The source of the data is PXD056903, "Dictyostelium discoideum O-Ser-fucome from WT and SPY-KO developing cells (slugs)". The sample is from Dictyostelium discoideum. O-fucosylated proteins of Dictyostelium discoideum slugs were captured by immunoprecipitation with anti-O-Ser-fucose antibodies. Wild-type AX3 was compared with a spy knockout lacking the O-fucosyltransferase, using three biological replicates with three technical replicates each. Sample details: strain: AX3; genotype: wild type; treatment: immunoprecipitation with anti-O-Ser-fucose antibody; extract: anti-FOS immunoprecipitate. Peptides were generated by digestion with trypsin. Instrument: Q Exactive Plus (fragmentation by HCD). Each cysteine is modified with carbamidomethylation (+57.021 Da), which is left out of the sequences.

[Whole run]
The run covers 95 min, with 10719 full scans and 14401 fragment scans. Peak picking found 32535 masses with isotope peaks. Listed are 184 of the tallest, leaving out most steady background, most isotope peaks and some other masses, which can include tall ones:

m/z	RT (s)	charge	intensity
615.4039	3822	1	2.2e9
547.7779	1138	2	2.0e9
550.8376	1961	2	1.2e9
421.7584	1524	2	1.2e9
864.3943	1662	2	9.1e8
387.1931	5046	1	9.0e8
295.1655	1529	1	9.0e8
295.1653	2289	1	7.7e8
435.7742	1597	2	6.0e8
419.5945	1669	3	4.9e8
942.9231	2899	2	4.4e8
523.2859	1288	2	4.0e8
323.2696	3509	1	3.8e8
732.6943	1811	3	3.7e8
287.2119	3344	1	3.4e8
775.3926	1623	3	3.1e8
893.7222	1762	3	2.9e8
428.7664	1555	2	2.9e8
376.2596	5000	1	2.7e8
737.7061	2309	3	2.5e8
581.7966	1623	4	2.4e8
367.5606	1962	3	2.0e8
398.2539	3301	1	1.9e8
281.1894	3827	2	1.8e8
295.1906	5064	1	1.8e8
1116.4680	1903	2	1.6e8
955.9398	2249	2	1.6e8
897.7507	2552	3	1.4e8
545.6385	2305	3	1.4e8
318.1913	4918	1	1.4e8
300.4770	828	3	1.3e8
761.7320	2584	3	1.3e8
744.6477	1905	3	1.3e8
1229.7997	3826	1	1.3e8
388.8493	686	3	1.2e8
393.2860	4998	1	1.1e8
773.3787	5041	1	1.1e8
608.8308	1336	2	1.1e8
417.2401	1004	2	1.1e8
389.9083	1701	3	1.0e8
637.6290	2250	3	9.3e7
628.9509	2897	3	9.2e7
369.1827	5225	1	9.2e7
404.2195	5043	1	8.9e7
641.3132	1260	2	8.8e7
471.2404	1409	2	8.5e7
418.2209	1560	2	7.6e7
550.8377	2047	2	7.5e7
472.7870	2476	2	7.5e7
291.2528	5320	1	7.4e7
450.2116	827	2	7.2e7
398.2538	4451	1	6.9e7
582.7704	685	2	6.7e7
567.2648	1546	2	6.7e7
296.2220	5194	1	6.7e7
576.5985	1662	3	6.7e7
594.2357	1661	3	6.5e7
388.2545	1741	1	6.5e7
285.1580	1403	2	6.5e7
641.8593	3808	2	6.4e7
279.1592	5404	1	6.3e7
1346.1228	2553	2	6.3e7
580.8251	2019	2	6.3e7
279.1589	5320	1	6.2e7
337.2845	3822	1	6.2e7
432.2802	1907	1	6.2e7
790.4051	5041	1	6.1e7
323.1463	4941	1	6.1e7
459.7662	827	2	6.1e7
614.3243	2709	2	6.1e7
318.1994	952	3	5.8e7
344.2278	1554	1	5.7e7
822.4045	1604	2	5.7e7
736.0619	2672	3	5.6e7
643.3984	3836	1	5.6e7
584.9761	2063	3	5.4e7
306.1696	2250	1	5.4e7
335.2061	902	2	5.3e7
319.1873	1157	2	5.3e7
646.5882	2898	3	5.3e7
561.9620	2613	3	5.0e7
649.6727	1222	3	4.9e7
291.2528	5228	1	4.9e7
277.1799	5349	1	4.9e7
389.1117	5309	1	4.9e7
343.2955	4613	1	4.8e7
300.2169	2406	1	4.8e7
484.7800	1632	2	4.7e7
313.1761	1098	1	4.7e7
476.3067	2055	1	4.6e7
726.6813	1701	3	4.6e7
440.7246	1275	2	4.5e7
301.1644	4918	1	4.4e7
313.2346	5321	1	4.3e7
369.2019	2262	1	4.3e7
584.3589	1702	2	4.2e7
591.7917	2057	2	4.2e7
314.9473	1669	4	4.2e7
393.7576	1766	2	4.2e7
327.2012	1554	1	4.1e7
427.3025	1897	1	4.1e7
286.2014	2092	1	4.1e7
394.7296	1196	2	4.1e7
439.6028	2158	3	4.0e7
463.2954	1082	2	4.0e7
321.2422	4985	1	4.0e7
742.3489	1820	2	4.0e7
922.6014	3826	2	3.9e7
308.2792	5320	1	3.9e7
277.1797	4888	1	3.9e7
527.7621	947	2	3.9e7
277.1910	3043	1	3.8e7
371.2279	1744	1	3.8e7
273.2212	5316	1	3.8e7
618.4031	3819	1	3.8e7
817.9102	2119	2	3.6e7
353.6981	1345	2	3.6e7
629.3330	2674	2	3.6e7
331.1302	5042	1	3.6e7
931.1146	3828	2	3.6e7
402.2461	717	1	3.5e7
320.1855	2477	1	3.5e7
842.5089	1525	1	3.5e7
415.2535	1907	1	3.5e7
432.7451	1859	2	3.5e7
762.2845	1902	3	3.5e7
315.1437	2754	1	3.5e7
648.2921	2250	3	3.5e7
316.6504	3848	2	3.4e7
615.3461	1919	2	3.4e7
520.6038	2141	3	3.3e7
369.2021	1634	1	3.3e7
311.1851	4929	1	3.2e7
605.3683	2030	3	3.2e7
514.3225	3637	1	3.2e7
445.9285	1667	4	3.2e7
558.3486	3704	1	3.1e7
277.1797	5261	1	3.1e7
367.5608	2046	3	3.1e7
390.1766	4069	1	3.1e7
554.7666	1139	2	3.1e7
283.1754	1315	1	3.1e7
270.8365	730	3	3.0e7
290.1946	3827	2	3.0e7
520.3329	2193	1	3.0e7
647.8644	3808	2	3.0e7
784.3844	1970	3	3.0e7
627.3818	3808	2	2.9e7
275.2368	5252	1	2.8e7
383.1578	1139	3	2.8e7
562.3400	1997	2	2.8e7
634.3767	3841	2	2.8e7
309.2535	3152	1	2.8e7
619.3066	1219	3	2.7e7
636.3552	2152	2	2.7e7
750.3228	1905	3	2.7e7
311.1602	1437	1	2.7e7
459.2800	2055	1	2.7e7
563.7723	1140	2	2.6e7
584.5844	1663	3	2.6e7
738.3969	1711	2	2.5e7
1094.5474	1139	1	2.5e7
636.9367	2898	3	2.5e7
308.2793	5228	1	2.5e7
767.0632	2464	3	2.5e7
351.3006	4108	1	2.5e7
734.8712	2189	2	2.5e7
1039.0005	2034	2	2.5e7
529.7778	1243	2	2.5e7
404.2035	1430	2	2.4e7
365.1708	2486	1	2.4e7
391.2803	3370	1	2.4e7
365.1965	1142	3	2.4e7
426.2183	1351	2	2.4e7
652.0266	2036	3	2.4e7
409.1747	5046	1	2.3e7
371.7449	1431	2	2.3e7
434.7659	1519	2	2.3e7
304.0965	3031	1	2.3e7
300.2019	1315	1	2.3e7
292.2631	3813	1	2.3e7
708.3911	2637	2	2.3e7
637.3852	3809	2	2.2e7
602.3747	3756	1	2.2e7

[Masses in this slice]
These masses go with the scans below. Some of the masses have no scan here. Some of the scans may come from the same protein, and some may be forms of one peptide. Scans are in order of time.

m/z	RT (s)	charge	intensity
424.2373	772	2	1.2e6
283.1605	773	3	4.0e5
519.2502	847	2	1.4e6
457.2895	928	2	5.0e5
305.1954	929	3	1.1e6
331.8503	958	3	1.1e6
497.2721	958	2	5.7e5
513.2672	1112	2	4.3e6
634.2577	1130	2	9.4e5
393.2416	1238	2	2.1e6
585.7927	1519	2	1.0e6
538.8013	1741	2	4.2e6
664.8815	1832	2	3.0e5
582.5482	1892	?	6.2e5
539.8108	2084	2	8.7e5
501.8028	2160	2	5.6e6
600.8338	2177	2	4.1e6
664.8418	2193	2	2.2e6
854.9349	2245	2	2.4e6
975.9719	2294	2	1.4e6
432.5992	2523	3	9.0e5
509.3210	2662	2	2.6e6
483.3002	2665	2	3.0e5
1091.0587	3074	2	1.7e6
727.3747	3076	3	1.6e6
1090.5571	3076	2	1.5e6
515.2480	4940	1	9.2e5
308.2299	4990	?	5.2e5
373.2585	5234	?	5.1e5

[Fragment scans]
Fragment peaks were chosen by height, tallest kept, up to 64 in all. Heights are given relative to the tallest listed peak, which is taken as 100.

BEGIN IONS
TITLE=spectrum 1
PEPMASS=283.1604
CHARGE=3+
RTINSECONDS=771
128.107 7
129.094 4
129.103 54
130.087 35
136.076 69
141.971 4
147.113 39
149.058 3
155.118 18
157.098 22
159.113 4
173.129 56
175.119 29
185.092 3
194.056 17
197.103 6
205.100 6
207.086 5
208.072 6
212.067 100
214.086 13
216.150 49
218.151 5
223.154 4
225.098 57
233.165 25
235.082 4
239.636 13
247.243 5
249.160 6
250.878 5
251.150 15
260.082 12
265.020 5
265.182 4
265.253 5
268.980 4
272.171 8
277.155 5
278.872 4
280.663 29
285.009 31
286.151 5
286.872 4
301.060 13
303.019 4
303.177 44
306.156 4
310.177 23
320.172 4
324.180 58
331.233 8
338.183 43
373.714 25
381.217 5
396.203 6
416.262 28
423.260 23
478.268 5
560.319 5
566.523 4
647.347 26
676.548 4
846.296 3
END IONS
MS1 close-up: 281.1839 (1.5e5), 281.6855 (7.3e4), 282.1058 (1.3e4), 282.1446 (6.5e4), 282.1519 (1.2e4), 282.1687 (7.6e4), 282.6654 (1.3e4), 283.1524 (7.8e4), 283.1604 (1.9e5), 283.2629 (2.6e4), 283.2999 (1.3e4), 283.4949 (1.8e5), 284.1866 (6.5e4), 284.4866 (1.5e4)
Matches: {"TVSHLYK": "99%"}
Source protein: RCR-type E3 ubiquitin transferase (DDB_G0284853, Q54P29)
Fragment assignments: y1 (147.113) | y2 (310.177) | y3 (423.260) | y4 (560.319) | y4++ (280.663) | y5 (647.347) | y5++ (324.180) | y6++ (373.714) | y1-H2O (129.103) | y1-NH3 (130.087) | a2 (173.129) | precursor-H2O+++ (277.155) | int. SHL-H2O (320.172) | int. SHL (338.183) | Imm-Y (136.076)

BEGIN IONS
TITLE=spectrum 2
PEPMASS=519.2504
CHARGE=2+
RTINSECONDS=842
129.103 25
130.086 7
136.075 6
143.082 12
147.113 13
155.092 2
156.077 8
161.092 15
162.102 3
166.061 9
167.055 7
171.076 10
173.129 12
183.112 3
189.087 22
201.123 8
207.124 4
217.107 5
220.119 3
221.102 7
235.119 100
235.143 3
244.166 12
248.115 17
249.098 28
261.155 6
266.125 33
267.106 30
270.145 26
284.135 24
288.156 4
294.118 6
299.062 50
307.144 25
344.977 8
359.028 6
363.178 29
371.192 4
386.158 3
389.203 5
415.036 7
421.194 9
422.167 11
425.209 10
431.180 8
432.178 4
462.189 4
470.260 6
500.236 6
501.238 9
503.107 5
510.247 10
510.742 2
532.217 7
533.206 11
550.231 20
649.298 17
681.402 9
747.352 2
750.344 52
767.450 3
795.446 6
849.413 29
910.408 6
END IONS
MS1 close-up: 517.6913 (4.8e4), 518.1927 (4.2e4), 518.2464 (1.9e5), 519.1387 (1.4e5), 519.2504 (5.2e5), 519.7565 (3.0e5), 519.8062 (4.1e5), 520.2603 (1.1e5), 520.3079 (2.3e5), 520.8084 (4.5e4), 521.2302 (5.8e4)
Matches: {"STVTVQDCK": "99%"}
Source protein: RCR-type E3 ubiquitin transferase (DDB_G0284853, Q54P29)
Fragment assignments: y1 (147.113) | y2 (307.144) | y3 (422.167) | y4 (550.231) | y5 (649.298) | y6 (750.344) | y7 (849.413) | y7++ (425.209) | b2 (189.087) | b3 (288.156) | b4 (389.203) | y1-H2O (129.103) | y1-NH3 (130.086) | y4-H2O (532.217) | y4-NH3 (533.206) | y4-NH3++ (267.106) | b2-H2O (171.076) | b3-H2O (270.145) | b4-H2O (371.192) | b5-H2O (470.260) | a2 (161.092) | precursor-H2O++ (510.247) | precursor-NH3++ (510.742)

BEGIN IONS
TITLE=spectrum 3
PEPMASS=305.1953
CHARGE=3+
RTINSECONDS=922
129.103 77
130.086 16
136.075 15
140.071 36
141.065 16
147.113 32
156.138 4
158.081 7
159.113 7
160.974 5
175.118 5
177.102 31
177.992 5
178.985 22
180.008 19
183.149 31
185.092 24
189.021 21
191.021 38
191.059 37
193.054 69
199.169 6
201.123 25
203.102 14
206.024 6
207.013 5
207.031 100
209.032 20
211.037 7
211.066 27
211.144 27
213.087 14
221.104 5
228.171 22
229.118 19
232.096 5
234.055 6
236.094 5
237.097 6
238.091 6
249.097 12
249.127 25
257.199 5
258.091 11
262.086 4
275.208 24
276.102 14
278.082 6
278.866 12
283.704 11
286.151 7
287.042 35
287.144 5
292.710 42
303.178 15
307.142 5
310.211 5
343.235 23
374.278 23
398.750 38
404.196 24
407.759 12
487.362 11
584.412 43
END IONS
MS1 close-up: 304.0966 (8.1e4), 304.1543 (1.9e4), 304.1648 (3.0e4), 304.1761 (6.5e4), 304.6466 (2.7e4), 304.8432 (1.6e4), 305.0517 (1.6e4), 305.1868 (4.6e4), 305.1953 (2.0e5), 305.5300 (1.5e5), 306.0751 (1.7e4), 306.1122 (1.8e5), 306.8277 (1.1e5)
Matches: {"VETPIVKK": "99%"}
Source protein: RCR-type E3 ubiquitin transferase (DDB_G0284853, Q54P29)
Fragment assignments: y1 (147.113) | y2 (275.208) | y3 (374.278) | y4 (487.362) | y5 (584.412) | y5++ (292.710) | y6++ (343.235) | y7++ (407.759) | b2 (229.118) | y1-H2O (129.103) | y1-NH3 (130.086) | y2-H2O (257.199) | y7-H2O++ (398.750) | a2 (201.123) | int. PIV (310.211)

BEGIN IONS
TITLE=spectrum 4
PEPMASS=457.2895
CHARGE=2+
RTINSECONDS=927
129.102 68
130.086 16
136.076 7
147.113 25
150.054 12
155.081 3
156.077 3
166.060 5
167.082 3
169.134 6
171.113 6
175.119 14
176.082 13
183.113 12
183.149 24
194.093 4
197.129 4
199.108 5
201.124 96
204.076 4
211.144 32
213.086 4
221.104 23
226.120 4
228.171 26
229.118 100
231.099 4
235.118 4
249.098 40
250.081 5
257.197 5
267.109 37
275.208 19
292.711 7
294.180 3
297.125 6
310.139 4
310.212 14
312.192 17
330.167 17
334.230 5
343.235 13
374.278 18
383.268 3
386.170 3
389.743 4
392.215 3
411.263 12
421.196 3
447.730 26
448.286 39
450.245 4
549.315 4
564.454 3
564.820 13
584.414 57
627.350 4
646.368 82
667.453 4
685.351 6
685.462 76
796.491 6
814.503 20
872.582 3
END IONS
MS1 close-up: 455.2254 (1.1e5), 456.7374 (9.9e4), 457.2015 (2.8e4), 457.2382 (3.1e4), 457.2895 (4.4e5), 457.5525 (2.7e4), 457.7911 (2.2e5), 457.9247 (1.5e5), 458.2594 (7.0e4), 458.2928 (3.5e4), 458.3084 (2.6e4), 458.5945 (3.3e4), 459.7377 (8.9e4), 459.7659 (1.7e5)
Same neutral mass as scan 3, at another charge and at about the same time. Recurring here: that scan's b2, y1, y2, y3, y5, y5++ and y6++.
Matches: {"VETPIVKK": "99%"}
Source protein: RCR-type E3 ubiquitin transferase (DDB_G0284853, Q54P29)
Fragment assignments: y1 (147.113) | y2 (275.208) | y3 (374.278) | y5 (584.414) | y5++ (292.711) | y6 (685.462) | y6++ (343.235) | y7 (814.503) | b2 (229.118) | b3 (330.167) | y1-H2O (129.102) | y1-NH3 (130.086) | y2-H2O (257.197) | y6-H2O (667.453) | y6-H2O++ (334.230) | y7-H2O (796.491) | a2 (201.124) | precursor-H2O++ (448.286) | int. TP-CO (171.113) | int. PI-CO (183.149) | int. TP (199.108) | int. PI (211.144) | int. ET-H2O (213.086) | int. VK (228.171) | int. ET (231.099) | int. TPI-H2O (294.180) | int. PIV (310.212) | int. TPI (312.192) | int. TPIV (411.263)

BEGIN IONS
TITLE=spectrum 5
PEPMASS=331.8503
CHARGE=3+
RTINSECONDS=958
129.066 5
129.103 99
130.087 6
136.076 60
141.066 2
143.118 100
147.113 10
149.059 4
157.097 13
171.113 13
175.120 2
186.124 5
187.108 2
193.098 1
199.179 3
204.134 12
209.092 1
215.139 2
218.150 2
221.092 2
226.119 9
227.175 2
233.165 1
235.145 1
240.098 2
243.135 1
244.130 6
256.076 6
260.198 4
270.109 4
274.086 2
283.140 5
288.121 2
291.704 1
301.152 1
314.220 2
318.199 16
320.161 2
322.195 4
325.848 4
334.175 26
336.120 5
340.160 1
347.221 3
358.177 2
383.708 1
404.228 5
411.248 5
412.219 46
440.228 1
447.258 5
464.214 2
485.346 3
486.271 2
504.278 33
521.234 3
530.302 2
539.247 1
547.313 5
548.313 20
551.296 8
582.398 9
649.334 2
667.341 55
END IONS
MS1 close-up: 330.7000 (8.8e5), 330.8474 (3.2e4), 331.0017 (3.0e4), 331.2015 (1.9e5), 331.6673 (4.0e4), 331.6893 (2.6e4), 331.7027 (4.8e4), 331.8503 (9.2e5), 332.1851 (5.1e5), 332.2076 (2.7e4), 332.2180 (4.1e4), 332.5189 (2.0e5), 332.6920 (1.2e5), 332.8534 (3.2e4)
Matches: {"GIGVYGDKGK": "99%"}
Source protein: RCR-type E3 ubiquitin transferase (DDB_G0284853, Q54P29)
Fragment assignments: y1 (147.113) | y2 (204.134) | y4 (447.258) | y5 (504.278) | y6 (667.341) | y6++ (334.175) | y7++ (383.708) | y8++ (412.219) | b2 (171.113) | y1-H2O (129.103) | y1-NH3 (130.087) | y2-H2O (186.124) | y2-NH3 (187.108) | y3-H2O (314.220) | y5-H2O (486.271) | y5-NH3++ (244.130) | y6-H2O (649.334) | a2 (143.118) | precursor-H2O+++ (325.848) | int. GV (157.097) | int. YG-CO (193.098) | int. YG (221.092) | int. GDK (301.152) | int. GVY (320.161) | int. YGD (336.120) | int. YGDK (464.214) | Imm-Y (136.076)

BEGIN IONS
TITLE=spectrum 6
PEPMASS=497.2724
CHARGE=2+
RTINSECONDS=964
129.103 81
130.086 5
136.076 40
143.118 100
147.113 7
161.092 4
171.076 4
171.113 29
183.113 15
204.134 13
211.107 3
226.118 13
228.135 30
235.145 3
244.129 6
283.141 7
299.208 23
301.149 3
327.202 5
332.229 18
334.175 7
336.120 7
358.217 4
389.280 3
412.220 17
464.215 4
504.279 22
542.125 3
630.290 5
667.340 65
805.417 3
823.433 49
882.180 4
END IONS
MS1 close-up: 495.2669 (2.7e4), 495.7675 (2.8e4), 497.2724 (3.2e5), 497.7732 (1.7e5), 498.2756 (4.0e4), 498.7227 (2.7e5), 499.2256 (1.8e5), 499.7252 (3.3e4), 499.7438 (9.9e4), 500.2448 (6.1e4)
Same neutral mass as scan 5, in a different charge state and at about the same time. Recurring here: that scan's b2, y1, y2, y5, y6, y6++ and y8++.
Matches: {"GIGVYGDKGK": "99%"}
Source protein: RCR-type E3 ubiquitin transferase (DDB_G0284853, Q54P29)
Fragment assignments: y1 (147.113) | y2 (204.134) | y3 (332.229) | y5 (504.279) | y6 (667.340) | y6++ (334.175) | y8 (823.433) | y8++ (412.220) | b2 (171.113) | b3 (228.135) | b4 (327.202) | y1-H2O (129.103) | y1-NH3 (130.086) | y5-NH3++ (244.129) | y8-H2O (805.417) | a2 (143.118) | a4 (299.208) | int. GDK (301.149) | int. YGD (336.120) | int. YGDK (464.215) | Imm-Y (136.076)

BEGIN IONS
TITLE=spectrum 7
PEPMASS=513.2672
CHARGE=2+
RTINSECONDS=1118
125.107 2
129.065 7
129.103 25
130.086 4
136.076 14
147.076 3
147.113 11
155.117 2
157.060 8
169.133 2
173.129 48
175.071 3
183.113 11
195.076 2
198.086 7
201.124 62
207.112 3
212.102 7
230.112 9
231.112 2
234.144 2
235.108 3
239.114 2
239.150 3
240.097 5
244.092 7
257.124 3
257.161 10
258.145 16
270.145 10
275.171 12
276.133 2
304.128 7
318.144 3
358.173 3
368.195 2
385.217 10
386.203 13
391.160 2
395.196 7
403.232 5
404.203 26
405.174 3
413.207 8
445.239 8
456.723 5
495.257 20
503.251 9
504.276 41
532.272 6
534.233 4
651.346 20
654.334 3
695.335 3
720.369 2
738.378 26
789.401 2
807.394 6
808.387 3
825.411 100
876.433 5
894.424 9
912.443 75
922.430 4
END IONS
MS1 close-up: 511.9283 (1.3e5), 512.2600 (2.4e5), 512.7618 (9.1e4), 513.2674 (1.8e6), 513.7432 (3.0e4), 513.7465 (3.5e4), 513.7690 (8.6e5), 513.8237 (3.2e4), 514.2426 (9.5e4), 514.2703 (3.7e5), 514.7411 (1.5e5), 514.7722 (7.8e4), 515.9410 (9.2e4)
Matches: {"ISSSFTQQK": "99%"}
Source protein: RCR-type E3 ubiquitin transferase (DDB_G0284853, Q54P29)
Fragment assignments: y1 (147.113) | y2 (275.171) | y3 (403.232) | y4 (504.276) | y5 (651.346) | y6 (738.378) | y7 (825.411) | y7++ (413.207) | y8 (912.443) | y8++ (456.723) | b2 (201.124) | y1-H2O (129.103) | y1-NH3 (130.086) | y2-H2O (257.161) | y2-NH3 (258.145) | y3-H2O (385.217) | y3-NH3 (386.203) | y6-H2O (720.369) | y7-H2O (807.394) | y7-NH3 (808.387) | y7-H2O++ (404.203) | y8-H2O (894.424) | b2-H2O (183.113) | b3-H2O (270.145) | a2 (173.129) | int. SS-CO (147.076) | int. SS-H2O (157.060) | int. SS (175.071) | int. SF-CO (207.112) | int. TQ-H2O (212.102) | int. TQ (230.112) | int. SF (235.108) | int. QQ (257.124) | int. TQQ (358.173)

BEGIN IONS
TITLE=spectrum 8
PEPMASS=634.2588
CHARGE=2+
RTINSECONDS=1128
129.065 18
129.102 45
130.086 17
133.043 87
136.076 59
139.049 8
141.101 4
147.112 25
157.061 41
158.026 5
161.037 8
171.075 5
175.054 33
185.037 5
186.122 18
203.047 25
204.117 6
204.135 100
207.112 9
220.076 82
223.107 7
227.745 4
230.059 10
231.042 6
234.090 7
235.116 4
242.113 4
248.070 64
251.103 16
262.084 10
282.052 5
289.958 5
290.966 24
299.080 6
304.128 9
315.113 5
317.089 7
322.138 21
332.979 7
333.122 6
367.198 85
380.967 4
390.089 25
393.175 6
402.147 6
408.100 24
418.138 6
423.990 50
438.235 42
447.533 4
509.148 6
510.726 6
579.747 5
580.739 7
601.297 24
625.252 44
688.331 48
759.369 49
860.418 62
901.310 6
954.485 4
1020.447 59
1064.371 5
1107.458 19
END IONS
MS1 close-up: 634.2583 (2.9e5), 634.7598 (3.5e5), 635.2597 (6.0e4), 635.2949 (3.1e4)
Matches: {"CSCTASYAYGK": "99%"}
Source protein: RCR-type E3 ubiquitin transferase (DDB_G0284853, Q54P29)
Fragment assignments: y1 (147.112) | y2 (204.135) | y3 (367.198) | y4 (438.235) | y5 (601.297) | y6 (688.331) | y7 (759.369) | y8 (860.418) | y9 (1020.447) | y9++ (510.726) | b2 (248.070) | b3 (408.100) | b4 (509.148) | b8 (901.310) | b9 (1064.371) | y1-H2O (129.102) | y1-NH3 (130.086) | y2-H2O (186.122) | b2-H2O (230.059) | b3-H2O (390.089) | a1 (133.043) | a2 (220.076) | precursor-H2O++ (625.252) | int. SY-CO (223.107) | int. CT-CO (234.090) | int. SY (251.103) | int. CT (262.084) | int. ASY-H2O (304.128) | int. CTA-H2O (315.113) | int. ASY (322.138) | int. CTA (333.122) | int. ASYA (393.175) | Imm-Y (136.076)

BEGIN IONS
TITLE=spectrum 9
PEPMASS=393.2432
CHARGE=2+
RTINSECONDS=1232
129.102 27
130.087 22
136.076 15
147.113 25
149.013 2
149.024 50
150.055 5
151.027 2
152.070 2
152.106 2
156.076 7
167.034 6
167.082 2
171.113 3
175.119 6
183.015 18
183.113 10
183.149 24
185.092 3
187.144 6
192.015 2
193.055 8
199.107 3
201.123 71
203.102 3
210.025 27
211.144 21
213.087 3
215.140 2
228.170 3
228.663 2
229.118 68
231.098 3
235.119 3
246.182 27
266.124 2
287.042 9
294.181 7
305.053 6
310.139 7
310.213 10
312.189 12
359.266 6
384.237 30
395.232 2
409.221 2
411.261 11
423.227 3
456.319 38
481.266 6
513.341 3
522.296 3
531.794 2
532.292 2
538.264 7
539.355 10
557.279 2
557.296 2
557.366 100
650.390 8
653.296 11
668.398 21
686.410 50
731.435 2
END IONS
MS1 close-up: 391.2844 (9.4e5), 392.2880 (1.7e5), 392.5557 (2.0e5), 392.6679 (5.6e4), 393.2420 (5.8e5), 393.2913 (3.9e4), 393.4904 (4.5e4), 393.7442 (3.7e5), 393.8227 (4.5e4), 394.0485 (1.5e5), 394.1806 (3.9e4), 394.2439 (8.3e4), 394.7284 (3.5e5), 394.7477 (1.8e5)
Relative to scan 3, this peptide measures about 128.09 Da lighter. Shared peaks include that scan's b2 and y1. Shifted by that mass, divided by the ion's charge: scan 3's y3 to 246.182 (y2 here), y4 to 359.266 (y3 here), y5 to 456.319 (y4 here), y5++ to 228.663 (y4++ here).
Matches: {"VETPIVK": "99%"}
Source protein: RCR-type E3 ubiquitin transferase (DDB_G0284853, Q54P29)
Fragment assignments: y1 (147.113) | y2 (246.182) | y3 (359.266) | y4 (456.319) | y4++ (228.663) | y5 (557.366) | y6 (686.410) | b2 (229.118) | y1-H2O (129.102) | y1-NH3 (130.087) | y2-H2O (228.170) | y5-H2O (539.355) | y6-H2O (668.398) | b5-H2O (522.296) | a2 (201.123) | precursor-H2O++ (384.237) | int. TP-CO (171.113) | int. PI-CO (183.149) | int. TP (199.107) | int. ET-CO (203.102) | int. PI (211.144) | int. ET-H2O (213.087) | int. ET (231.098) | int. PIV (310.213) | int. TPIV (411.261)

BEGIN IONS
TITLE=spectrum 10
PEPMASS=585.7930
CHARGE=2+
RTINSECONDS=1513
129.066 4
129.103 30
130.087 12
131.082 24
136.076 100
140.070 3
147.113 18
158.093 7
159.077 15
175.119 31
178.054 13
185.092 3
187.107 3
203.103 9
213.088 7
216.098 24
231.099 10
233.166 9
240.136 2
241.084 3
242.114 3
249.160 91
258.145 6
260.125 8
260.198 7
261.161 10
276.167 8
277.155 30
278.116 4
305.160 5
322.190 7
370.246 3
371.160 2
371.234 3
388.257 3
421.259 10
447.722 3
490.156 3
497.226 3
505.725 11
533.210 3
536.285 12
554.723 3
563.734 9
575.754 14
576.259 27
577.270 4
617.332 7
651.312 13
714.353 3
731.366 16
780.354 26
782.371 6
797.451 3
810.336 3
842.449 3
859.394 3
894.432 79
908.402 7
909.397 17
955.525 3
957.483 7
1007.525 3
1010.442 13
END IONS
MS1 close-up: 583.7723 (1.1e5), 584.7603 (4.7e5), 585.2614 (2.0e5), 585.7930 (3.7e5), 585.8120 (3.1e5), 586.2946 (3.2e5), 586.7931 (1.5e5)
Matches: {"YIYNNDQLK": "99%"}
Source protein: RCR-type E3 ubiquitin transferase (DDB_G0284853, Q54P29)
Fragment assignments: y1 (147.113) | y2 (260.198) | y3 (388.257) | y5 (617.332) | y6 (731.366) | y7 (894.432) | y7++ (447.722) | y8 (1007.525) | b2 (277.155) | y1-H2O (129.103) | y1-NH3 (130.087) | y3-H2O (370.246) | y3-NH3 (371.234) | y6-NH3 (714.353) | a2 (249.160) | precursor-NH3++ (577.270) | int. YN (278.116) | Imm-Y (136.076)
Probable co-eluting peptide: SATEEDDVFR (2+, m/z 584.76): b2 (159.077) | y1 (175.119) | b3 (260.125) | y2 (322.190) | y3 (421.259) | y4 (536.285) | y5 (651.312) | y6 (780.354) | y7 (909.397) | y8 (1010.442)

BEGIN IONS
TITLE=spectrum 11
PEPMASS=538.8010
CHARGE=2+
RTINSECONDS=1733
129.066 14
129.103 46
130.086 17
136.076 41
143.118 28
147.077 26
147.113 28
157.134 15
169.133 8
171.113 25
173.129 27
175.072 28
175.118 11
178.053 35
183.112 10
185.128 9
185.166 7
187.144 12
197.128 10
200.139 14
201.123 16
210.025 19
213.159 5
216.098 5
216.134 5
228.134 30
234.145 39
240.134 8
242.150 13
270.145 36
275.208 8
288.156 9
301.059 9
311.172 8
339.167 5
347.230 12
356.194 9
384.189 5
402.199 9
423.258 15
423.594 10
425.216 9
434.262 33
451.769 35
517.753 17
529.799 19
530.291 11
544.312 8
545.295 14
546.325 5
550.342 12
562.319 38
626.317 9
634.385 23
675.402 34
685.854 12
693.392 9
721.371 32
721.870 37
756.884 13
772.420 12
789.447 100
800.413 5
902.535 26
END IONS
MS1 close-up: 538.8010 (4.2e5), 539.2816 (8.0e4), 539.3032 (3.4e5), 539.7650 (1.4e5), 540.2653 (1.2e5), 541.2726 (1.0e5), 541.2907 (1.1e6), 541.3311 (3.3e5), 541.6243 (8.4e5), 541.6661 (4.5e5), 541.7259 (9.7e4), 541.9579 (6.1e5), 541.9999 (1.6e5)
Matches: {"SSINLQSLSK": "99%"}
Source protein: RCR-type E3 ubiquitin transferase (DDB_G0284853, Q54P29)
Fragment assignments: y1 (147.113) | y2 (234.145) | y3 (347.230) | y4 (434.262) | y5 (562.319) | y6 (675.402) | y7 (789.447) | y8 (902.535) | y8++ (451.769) | b2 (175.072) | b3 (288.156) | b4 (402.199) | y1-H2O (129.103) | y1-NH3 (130.086) | y2-H2O (216.134) | y5-H2O (544.312) | y5-NH3 (545.295) | y7-NH3 (772.420) | b3-H2O (270.145) | b4-H2O (384.189) | b6-NH3 (626.317) | a2 (147.077) | precursor-H2O++ (529.799) | precursor-NH3++ (530.291) | int. SI-CO (173.129) | int. SI-H2O (183.112) | int. IN-CO (200.139) | int. SI (201.123) | int. QS (216.098) | int. IN (228.134) | int. LQ (242.150) | int. NLQ (356.194)

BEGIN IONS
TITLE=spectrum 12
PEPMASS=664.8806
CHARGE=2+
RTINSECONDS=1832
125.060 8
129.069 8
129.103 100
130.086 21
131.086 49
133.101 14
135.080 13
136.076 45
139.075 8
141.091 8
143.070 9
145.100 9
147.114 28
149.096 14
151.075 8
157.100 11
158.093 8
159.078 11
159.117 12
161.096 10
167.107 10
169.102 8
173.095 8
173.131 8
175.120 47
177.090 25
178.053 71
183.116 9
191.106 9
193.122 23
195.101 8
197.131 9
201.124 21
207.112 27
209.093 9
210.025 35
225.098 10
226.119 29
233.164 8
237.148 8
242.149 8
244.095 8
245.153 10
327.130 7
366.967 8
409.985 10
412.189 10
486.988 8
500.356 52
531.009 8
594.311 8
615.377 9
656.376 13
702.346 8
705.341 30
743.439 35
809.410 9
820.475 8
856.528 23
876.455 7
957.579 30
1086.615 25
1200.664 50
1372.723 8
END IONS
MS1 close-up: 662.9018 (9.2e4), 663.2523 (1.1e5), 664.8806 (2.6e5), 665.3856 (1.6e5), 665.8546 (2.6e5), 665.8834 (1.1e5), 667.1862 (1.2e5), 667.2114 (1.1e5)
Matches: {"KNETIQDVLIR": "99%"}
Source protein: RCR-type E3 ubiquitin transferase (DDB_G0284853, Q54P29)
Fragment assignments: y1 (175.120) | y4 (500.356) | y5 (615.377) | y6 (743.439) | y7 (856.528) | y8 (957.579) | y9 (1086.615) | y10 (1200.664) | y1-NH3 (158.093) | b2-NH3 (226.119) | precursor-NH3++ (656.376)

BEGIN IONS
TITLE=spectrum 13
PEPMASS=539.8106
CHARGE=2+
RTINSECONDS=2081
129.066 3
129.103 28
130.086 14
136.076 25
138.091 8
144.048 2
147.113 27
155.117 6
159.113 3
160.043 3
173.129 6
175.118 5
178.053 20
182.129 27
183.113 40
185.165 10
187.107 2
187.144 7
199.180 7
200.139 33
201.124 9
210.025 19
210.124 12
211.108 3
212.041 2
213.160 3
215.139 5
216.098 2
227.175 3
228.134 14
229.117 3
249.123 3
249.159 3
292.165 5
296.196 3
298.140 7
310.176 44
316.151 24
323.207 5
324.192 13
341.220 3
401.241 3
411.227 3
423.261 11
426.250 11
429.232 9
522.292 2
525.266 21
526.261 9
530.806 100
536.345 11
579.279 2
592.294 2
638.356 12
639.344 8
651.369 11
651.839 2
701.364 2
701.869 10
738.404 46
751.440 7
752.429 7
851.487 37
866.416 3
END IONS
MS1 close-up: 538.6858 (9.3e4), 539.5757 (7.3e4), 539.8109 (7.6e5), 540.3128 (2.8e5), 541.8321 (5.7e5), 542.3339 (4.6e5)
Matches: {"QVLSDIIYK": "99%"}
Source protein: RCR-type E3 ubiquitin transferase (DDB_G0284853, Q54P29)
Fragment assignments: y1 (147.113) | y2 (310.176) | y3 (423.261) | y4 (536.345) | y5 (651.369) | y6 (738.404) | y7 (851.487) | y7++ (426.250) | b2 (228.134) | b3 (341.220) | y1-H2O (129.103) | y1-NH3 (130.086) | y2-H2O (292.165) | b2-H2O (210.124) | b2-NH3 (211.108) | b3-H2O (323.207) | b3-NH3 (324.192) | b4-NH3 (411.227) | b5-H2O (525.266) | b6-H2O (638.356) | b7-H2O (751.440) | a2 (200.139) | precursor-H2O++ (530.806) | int. LS-CO (173.129) | int. LS-H2O (183.113) | int. VL-CO (185.165) | int. II-CO (199.180) | int. LS (201.124) | int. VL (213.160) | int. II (227.175) | int. DI (229.117) | int. LSD-H2O (298.140) | int. LSD (316.151) | int. LSDI (429.232) | Imm-Y (136.076)

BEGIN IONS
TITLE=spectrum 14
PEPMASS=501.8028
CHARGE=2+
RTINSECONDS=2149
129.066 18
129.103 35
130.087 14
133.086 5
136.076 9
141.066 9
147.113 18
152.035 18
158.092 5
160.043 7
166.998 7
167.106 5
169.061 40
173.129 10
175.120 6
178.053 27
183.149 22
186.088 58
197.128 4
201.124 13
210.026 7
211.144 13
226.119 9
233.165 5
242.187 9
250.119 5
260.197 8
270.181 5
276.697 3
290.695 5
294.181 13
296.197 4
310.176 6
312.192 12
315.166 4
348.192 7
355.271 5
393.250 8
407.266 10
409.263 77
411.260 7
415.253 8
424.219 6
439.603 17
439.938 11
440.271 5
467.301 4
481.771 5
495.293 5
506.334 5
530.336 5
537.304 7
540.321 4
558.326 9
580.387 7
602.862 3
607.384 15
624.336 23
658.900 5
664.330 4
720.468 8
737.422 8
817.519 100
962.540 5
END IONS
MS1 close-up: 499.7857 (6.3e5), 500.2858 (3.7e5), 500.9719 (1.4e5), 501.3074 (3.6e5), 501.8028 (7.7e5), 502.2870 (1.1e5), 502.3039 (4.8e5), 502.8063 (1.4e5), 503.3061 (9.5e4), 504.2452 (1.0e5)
Matches: {"GQPLTVFIK": "99%"}
Source protein: RCR-type E3 ubiquitin transferase (DDB_G0284853, Q54P29)
Fragment assignments: y1 (147.113) | y2 (260.197) | y3 (407.266) | y4 (506.334) | y5 (607.384) | y6 (720.468) | y7 (817.519) | y7++ (409.263) | b2 (186.088) | y1-H2O (129.103) | y1-NH3 (130.087) | y2-H2O (242.187) | b2-NH3 (169.061) | a2 (158.092) | int. TV-CO (173.129) | int. PL-CO (183.149) | int. TV (201.124) | int. PL (211.144) | int. QP (226.119) | int. PLT-H2O (294.181) | int. PLT (312.192) | int. TVF (348.192) | int. PLTV (411.260) | int. PLTVF (558.326)

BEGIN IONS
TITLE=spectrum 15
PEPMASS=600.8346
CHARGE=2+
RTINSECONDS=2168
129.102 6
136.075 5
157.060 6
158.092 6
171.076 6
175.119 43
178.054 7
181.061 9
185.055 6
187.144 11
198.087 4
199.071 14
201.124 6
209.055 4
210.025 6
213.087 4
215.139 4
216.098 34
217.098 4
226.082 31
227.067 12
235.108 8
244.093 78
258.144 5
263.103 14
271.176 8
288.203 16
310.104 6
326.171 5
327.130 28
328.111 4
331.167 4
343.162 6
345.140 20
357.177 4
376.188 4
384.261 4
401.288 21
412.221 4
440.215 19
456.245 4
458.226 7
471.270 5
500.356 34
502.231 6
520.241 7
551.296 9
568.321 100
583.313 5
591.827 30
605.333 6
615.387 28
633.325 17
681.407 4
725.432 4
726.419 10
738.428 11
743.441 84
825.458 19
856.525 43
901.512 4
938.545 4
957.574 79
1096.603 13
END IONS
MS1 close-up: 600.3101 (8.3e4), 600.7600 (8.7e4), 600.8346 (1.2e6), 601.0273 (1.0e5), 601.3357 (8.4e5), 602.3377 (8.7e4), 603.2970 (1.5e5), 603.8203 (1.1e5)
Against scan 12, this peptide measures about 128.09 Da lighter. Shared peaks include that scan's y1, y4, y5, y6, y7 and y8.
Matches: {"NETIQDVLIR": "99%"}
Source protein: RCR-type E3 ubiquitin transferase (DDB_G0284853, Q54P29)
Fragment assignments: y1 (175.119) | y2 (288.203) | y3 (401.288) | y4 (500.356) | y5 (615.387) | y6 (743.441) | y7 (856.525) | y8 (957.574) | b2 (244.093) | b3 (345.140) | b4 (458.226) | y1-NH3 (158.092) | y2-NH3 (271.176) | y3-NH3 (384.261) | y6-H2O (725.432) | y6-NH3 (726.419) | b2-H2O (226.082) | b2-NH3 (227.067) | b3-H2O (327.130) | b3-NH3 (328.111) | b4-H2O (440.215) | a2 (216.098) | precursor-H2O++ (591.827) | int. TI-CO (187.144) | int. TI (215.139) | int. QDV (343.162) | int. IQD (357.177) | int. IQDV (456.245)
Probable co-eluting peptide: FDLSGIPPAQR (2+, m/z 600.82): b2 (263.103) | b3 (376.188) | y4 (471.270) | b5 (520.241) | y5 (568.321) | b6 (633.325) | y6 (681.407) | y7 (738.428) | y8 (825.458) | y9 (938.545)

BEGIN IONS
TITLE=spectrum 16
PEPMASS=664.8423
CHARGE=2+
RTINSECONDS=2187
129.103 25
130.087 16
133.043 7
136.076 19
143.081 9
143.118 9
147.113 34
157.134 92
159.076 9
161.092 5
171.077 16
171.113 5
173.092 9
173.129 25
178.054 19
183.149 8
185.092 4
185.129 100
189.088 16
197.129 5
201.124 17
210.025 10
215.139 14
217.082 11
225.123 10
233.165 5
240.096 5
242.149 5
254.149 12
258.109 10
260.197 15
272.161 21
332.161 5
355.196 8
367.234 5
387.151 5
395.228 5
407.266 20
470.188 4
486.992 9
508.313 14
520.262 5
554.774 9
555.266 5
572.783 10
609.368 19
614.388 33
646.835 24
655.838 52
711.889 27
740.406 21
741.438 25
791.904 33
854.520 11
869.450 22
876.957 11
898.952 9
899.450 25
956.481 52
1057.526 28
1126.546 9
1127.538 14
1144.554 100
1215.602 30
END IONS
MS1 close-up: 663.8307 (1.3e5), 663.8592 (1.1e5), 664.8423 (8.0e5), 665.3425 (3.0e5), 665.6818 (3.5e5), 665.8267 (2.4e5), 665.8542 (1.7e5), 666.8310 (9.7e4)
Matches: {"IASTSEMTTFLK": "99%"}
Source protein: RCR-type E3 ubiquitin transferase (DDB_G0284853, Q54P29)
Fragment assignments: y1 (147.113) | y2 (260.197) | y3 (407.266) | y4 (508.313) | y5 (609.368) | y6 (740.406) | y7 (869.450) | y8 (956.481) | y9 (1057.526) | y10 (1144.554) | y10++ (572.783) | y11 (1215.602) | b2 (185.129) | b3 (272.161) | y1-H2O (129.103) | y1-NH3 (130.087) | y9-H2O++ (520.262) | y10-H2O (1126.546) | y10-NH3 (1127.538) | b3-H2O (254.149) | b4-H2O (355.196) | a2 (157.134) | precursor-H2O++ (655.838) | int. AS (159.076) | int. ST-CO (161.092) | int. ST-H2O (171.077) | int. ST (189.088) | int. SE (217.082)

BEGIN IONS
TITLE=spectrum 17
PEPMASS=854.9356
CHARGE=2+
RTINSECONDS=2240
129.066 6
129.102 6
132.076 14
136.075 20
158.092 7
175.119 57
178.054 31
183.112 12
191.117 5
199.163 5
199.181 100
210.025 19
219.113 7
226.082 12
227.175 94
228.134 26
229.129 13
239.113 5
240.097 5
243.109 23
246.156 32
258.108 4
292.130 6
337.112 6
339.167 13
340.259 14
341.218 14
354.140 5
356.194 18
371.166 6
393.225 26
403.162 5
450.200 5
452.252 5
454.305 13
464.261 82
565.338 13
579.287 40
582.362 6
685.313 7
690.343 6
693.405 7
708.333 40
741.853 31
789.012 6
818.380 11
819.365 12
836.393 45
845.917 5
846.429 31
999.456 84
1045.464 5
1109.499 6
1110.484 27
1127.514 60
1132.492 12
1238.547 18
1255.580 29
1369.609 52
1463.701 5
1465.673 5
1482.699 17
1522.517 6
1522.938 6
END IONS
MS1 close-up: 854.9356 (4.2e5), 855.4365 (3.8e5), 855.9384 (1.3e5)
Matches: {"LLLNQQYQEDAFAR": "99%"}
Source protein: RCR-type E3 ubiquitin transferase (DDB_G0284853, Q54P29)
Fragment assignments: y1 (175.119) | y2 (246.156) | y3 (393.225) | y4 (464.261) | y5 (579.287) | y6 (708.333) | y7 (836.393) | y8 (999.456) | y9 (1127.514) | y10 (1255.580) | y11 (1369.609) | y11++ (685.313) | y12 (1482.699) | y12++ (741.853) | b2 (227.175) | b3 (340.259) | b4 (454.305) | b5 (582.362) | y1-NH3 (158.092) | y2-NH3 (229.129) | y7-H2O (818.380) | y7-NH3 (819.365) | y9-H2O (1109.499) | y9-NH3 (1110.484) | y10-NH3 (1238.547) | y12-NH3 (1465.673) | b5-NH3 (565.338) | a2 (199.181) | precursor-NH3++ (846.429) | int. AF-CO (191.117) | int. AF (219.113) | int. LN (228.134) | int. QE-H2O (240.097) | int. NQ (243.109) | int. QE (258.108) | int. QY (292.130) | int. LLN (341.218) | int. LNQ (356.194) | int. NQQ (371.166) | Imm-Y (136.075)

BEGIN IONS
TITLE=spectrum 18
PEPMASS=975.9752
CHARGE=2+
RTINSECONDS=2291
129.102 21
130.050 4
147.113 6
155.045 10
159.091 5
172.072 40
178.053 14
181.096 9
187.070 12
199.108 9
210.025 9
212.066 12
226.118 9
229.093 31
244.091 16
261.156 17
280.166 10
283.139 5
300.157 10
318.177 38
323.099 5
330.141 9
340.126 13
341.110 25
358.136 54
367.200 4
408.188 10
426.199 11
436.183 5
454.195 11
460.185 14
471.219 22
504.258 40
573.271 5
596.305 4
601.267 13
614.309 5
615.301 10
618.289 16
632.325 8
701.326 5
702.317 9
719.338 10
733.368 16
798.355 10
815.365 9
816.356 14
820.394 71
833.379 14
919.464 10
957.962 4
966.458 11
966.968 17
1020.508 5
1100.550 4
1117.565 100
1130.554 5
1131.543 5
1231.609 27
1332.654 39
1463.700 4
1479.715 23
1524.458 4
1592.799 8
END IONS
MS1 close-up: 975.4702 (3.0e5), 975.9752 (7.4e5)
Matches: {"NGGELFTNPTVSTQWGNK at M+1": "99%"}
Source protein: RCR-type E3 ubiquitin transferase (DDB_G0284853, Q54P29)
Fragment assignments: y1 (147.113) | y2 (261.156) | y3 (318.177) | y4 (504.258) | y6 (733.368) | y7 (820.394) | y8 (919.464) | y9 (1020.508) | y10 (1117.565) | y11 (1231.609) | y12 (1332.654) | y13 (1479.715) | y14 (1592.799) | b2 (172.072) | b3 (229.093) | b4 (358.136) | b5 (471.219) | b6 (618.289) | b7 (719.338) | b8 (833.379) | b11 (1130.554) | y1-H2O (129.102) | b2-NH3 (155.045) | b3-NH3 (212.066) | b4-H2O (340.126) | b4-NH3 (341.110) | b5-NH3 (454.195) | b6-NH3 (601.267) | b7-H2O (701.326) | b7-NH3 (702.317) | b8-H2O (815.365) | b8-NH3 (816.356) | a4 (330.141) | precursor-H2O++ (966.458) | int. PT-H2O (181.096) | int. GE (187.070) | int. PT (199.108) | int. GGE (244.091) | int. GEL (300.157) | Imm-W (159.091) | precursor-H2O++ M+1 (966.968)

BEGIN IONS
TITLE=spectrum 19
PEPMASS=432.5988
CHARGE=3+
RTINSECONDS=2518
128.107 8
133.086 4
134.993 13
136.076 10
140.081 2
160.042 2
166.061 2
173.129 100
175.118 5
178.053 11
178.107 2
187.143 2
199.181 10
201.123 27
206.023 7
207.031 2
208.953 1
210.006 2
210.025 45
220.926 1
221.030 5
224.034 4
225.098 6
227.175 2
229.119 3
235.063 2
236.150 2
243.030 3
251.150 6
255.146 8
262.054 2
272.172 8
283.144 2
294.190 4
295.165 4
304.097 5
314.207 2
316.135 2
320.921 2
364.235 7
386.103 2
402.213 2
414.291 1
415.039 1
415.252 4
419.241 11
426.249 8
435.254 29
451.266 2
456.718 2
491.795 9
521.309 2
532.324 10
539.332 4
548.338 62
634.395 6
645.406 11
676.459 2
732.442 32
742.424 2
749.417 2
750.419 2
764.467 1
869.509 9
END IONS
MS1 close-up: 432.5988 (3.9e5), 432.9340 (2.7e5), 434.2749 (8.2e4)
Matches: {"SILIHSLLFPR": "99%"}
Source protein: RCR-type E3 ubiquitin transferase (DDB_G0284853, Q54P29)
Fragment assignments: y1 (175.118) | y2 (272.172) | y3 (419.241) | y4 (532.324) | y5 (645.406) | y6 (732.442) | y7++ (435.254) | y8++ (491.795) | y9++ (548.338) | b2 (201.123) | b3 (314.207) | b7 (764.467) | y2-NH3 (255.146) | y3-NH3 (402.213) | y7-H2O++ (426.249) | y9-H2O++ (539.332) | a2 (173.129) | int. IL-CO (199.181) | int. HS (225.098) | int. IL (227.175) | int. IH (251.150) | int. LIH (364.235) | int. LIHS (451.266)

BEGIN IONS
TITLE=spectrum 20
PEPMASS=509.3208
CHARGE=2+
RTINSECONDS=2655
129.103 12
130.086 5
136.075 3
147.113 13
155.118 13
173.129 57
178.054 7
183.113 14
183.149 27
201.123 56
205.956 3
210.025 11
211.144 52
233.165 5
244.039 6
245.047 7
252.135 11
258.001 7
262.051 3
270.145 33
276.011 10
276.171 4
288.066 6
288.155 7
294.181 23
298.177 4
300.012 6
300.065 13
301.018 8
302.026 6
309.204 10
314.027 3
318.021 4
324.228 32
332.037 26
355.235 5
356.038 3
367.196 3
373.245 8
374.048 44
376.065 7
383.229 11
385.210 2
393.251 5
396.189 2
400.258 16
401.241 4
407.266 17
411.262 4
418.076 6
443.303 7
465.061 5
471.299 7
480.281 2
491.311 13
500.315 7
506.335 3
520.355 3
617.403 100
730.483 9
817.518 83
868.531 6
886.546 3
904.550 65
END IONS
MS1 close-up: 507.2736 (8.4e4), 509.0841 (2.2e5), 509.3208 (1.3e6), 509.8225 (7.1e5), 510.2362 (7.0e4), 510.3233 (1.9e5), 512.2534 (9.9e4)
Matches: {"ISSIPLLFK": "99%"}
Source protein: RCR-type E3 ubiquitin transferase (DDB_G0284853, Q54P29)
Fragment assignments: y1 (147.113) | y2 (294.181) | y3 (407.266) | y4 (520.355) | y5 (617.403) | y5++ (309.204) | y6 (730.483) | y7 (817.518) | y8 (904.550) | b2 (201.123) | b3 (288.155) | b4 (401.241) | y1-H2O (129.103) | y1-NH3 (130.086) | y2-H2O (276.171) | y7-H2O++ (400.258) | y8-H2O (886.546) | b2-H2O (183.113) | b3-H2O (270.145) | b4-H2O (383.229) | b5-H2O (480.281) | a2 (173.129) | a4 (373.245) | precursor-H2O++ (500.315) | int. IP-CO (183.149) | int. IP (211.144) | int. SIP (298.177) | int. IPL (324.228) | int. SSIP (385.210) | int. SIPL (411.262) | int. PLLF (471.299)

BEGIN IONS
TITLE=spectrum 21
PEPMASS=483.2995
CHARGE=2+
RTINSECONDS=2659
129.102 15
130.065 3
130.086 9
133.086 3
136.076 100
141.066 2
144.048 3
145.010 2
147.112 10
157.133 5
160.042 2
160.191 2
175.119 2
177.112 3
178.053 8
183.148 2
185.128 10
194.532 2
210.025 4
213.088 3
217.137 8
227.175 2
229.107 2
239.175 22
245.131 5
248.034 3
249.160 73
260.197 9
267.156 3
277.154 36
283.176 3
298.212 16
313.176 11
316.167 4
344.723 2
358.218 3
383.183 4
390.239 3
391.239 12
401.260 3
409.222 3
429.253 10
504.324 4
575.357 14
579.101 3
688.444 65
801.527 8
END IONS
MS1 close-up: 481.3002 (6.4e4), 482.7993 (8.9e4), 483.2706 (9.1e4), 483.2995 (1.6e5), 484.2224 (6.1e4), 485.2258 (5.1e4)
Matches: {"YLLAIMIK at M+1": "99%"}
Source protein: RCR-type E3 ubiquitin transferase (DDB_G0284853, Q54P29)
Fragment assignments: y1 (147.112) | y2 (260.197) | y3 (391.239) | y4 (504.324) | y5 (575.357) | y6 (688.444) | y6++ (344.723) | y7 (801.527) | b2 (277.154) | b3 (390.239) | y1-H2O (129.102) | y1-NH3 (130.086) | a2 (249.160) | int. LA-CO (157.133) | int. LA (185.128) | int. IM-CO (217.137) | int. LL (227.175) | int. IM (245.131) | int. LLA (298.212) | int. AIM (316.167) | int. IMI (358.218) | int. LAIM (429.253) | Imm-Y (136.076)

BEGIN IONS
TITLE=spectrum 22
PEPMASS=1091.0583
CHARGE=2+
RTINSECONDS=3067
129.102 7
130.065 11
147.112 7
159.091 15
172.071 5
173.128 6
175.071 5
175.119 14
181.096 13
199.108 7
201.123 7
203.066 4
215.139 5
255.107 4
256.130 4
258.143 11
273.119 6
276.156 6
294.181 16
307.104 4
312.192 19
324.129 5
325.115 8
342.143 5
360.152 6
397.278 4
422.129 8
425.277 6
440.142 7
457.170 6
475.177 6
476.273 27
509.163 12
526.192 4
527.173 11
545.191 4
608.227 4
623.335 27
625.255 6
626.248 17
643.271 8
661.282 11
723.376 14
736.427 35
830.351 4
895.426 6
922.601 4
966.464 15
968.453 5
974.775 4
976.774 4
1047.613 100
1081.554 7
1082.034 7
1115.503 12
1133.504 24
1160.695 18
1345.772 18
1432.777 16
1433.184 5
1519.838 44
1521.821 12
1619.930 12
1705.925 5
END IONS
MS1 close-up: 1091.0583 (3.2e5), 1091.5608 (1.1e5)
Matches: {"SDNGTSVSSGQIPTILFSLEK at M+1": "99%"}
Source protein: RCR-type E3 ubiquitin transferase (DDB_G0284853, Q54P29)
Fragment assignments: y1 (147.112) | y2 (276.156) | y4 (476.273) | y5 (623.335) | y6 (736.427) | y9 (1047.613) | y10 (1160.695) | y12 (1345.772) | y13 (1432.777) | y14 (1519.838) | y16 (1705.925) | b2 (203.066) | b5 (475.177) | b7 (661.282) | b12 (1133.504) | y1-H2O (129.102) | y2-H2O (258.143) | b5-H2O (457.170) | b6-NH3 (545.191) | b7-H2O (643.271) | b12-H2O (1115.503) | a2 (175.071) | precursor-H2O++ (1081.554) | precursor-NH3++ (1082.034) | int. NG (172.071) | int. SL-CO (173.128) | int. PT-H2O (181.096) | int. PT (199.108) | int. SL (201.123) | int. TI (215.139) | int. NGT-H2O (255.107) | int. NGT (273.119) | int. IPT-H2O (294.181) | int. IPT (312.192) | int. NGTS (360.152) | int. IPTI (425.277)

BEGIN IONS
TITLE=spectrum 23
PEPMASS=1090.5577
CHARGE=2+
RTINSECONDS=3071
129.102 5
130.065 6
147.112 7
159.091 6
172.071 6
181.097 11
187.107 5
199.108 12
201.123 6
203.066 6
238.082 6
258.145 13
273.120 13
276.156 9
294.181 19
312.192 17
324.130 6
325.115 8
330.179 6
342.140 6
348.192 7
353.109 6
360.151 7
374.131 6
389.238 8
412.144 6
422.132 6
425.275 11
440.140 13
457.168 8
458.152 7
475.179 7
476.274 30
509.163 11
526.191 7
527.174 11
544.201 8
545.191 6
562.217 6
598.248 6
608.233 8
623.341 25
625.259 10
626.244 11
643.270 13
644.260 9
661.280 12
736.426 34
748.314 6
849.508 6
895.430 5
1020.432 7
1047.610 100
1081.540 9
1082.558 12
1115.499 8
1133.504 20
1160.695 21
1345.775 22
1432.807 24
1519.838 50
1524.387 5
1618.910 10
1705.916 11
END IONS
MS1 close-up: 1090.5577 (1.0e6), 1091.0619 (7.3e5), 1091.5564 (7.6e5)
Matches: {"SDNGTSVSSGQIPTILFSLEK": "99%"}
Source protein: RCR-type E3 ubiquitin transferase (DDB_G0284853, Q54P29)
Fragment assignments: y1 (147.112) | y2 (276.156) | y3 (389.238) | y4 (476.274) | y5 (623.341) | y6 (736.426) | y7 (849.508) | y9 (1047.610) | y10 (1160.695) | y12 (1345.775) | y13 (1432.807) | y14 (1519.838) | y15 (1618.910) | b2 (203.066) | b4 (374.131) | b5 (475.179) | b6 (562.217) | b7 (661.280) | b8 (748.314) | b11 (1020.432) | b12 (1133.504) | y1-H2O (129.102) | y2-H2O (258.145) | b5-H2O (457.168) | b5-NH3 (458.152) | b6-H2O (544.201) | b7-H2O (643.270) | b7-NH3 (644.260) | b12-H2O (1115.499) | int. NG (172.071) | int. PT-H2O (181.097) | int. SV (187.107) | int. PT (199.108) | int. SL (201.123) | int. NGT (273.120) | int. IPT-H2O (294.181) | int. IPT (312.192) | int. LFS-H2O (330.179) | int. LFS (348.192) | int. NGTS (360.151) | int. IPTI (425.275)

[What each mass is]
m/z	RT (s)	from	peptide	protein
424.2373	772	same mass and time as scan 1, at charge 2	TVSHLYK	RCR-type E3 ubiquitin transferase (Q54P29)
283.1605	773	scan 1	TVSHLYK	RCR-type E3 ubiquitin transferase (Q54P29)
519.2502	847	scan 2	STVTVQDCK	RCR-type E3 ubiquitin transferase (Q54P29)
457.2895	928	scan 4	VETPIVKK	RCR-type E3 ubiquitin transferase (Q54P29)
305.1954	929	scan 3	VETPIVKK	RCR-type E3 ubiquitin transferase (Q54P29)
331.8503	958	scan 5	GIGVYGDKGK	RCR-type E3 ubiquitin transferase (Q54P29)
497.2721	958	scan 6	GIGVYGDKGK	RCR-type E3 ubiquitin transferase (Q54P29)
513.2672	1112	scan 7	ISSSFTQQK	RCR-type E3 ubiquitin transferase (Q54P29)
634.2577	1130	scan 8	CSCTASYAYGK	RCR-type E3 ubiquitin transferase (Q54P29)
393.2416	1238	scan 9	VETPIVK	RCR-type E3 ubiquitin transferase (Q54P29)
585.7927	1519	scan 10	YIYNNDQLK	RCR-type E3 ubiquitin transferase (Q54P29)
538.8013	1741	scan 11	SSINLQSLSK	RCR-type E3 ubiquitin transferase (Q54P29)
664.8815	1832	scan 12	KNETIQDVLIR	RCR-type E3 ubiquitin transferase (Q54P29)
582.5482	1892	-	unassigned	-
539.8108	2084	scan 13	QVLSDIIYK	RCR-type E3 ubiquitin transferase (Q54P29)
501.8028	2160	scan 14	GQPLTVFIK	RCR-type E3 ubiquitin transferase (Q54P29)
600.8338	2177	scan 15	NETIQDVLIR	RCR-type E3 ubiquitin transferase (Q54P29)
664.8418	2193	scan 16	IASTSEMTTFLK	RCR-type E3 ubiquitin transferase (Q54P29)
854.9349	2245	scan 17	LLLNQQYQEDAFAR	RCR-type E3 ubiquitin transferase (Q54P29)
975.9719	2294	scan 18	NGGELFTNPTVSTQWGNK at M+1	RCR-type E3 ubiquitin transferase (Q54P29)
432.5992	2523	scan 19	SILIHSLLFPR	RCR-type E3 ubiquitin transferase (Q54P29)
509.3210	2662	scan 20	ISSIPLLFK	RCR-type E3 ubiquitin transferase (Q54P29)
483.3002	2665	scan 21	YLLAIMIK at M+1	RCR-type E3 ubiquitin transferase (Q54P29)
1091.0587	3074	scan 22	SDNGTSVSSGQIPTILFSLEK at M+1	RCR-type E3 ubiquitin transferase (Q54P29)
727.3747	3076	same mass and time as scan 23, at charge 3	SDNGTSVSSGQIPTILFSLEK	RCR-type E3 ubiquitin transferase (Q54P29)
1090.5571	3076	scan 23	SDNGTSVSSGQIPTILFSLEK	RCR-type E3 ubiquitin transferase (Q54P29)
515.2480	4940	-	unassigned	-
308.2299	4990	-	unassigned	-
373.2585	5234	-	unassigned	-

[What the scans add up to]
- Scans 1, 2, 3, 4, 5, 6, 7, 8, 9, 10, 11, 12, 13, 14, 15, 16, 17, 18, 19, 20, 21, 22 and 23: 20 peptides of RCR-type E3 ubiquitin transferase (DDB_G0284853, Q54P29). These scans cover residues 1066-1077, 1081-1091, 1119-1125, 1254-1262, 1348-1365, 1402-1409, 1426-1439, 1482-1501, 1549-1556, 1596-1634, 1653-1661, 1675-1683, 1693-1713 and 1721-1730 of its 4164 residues.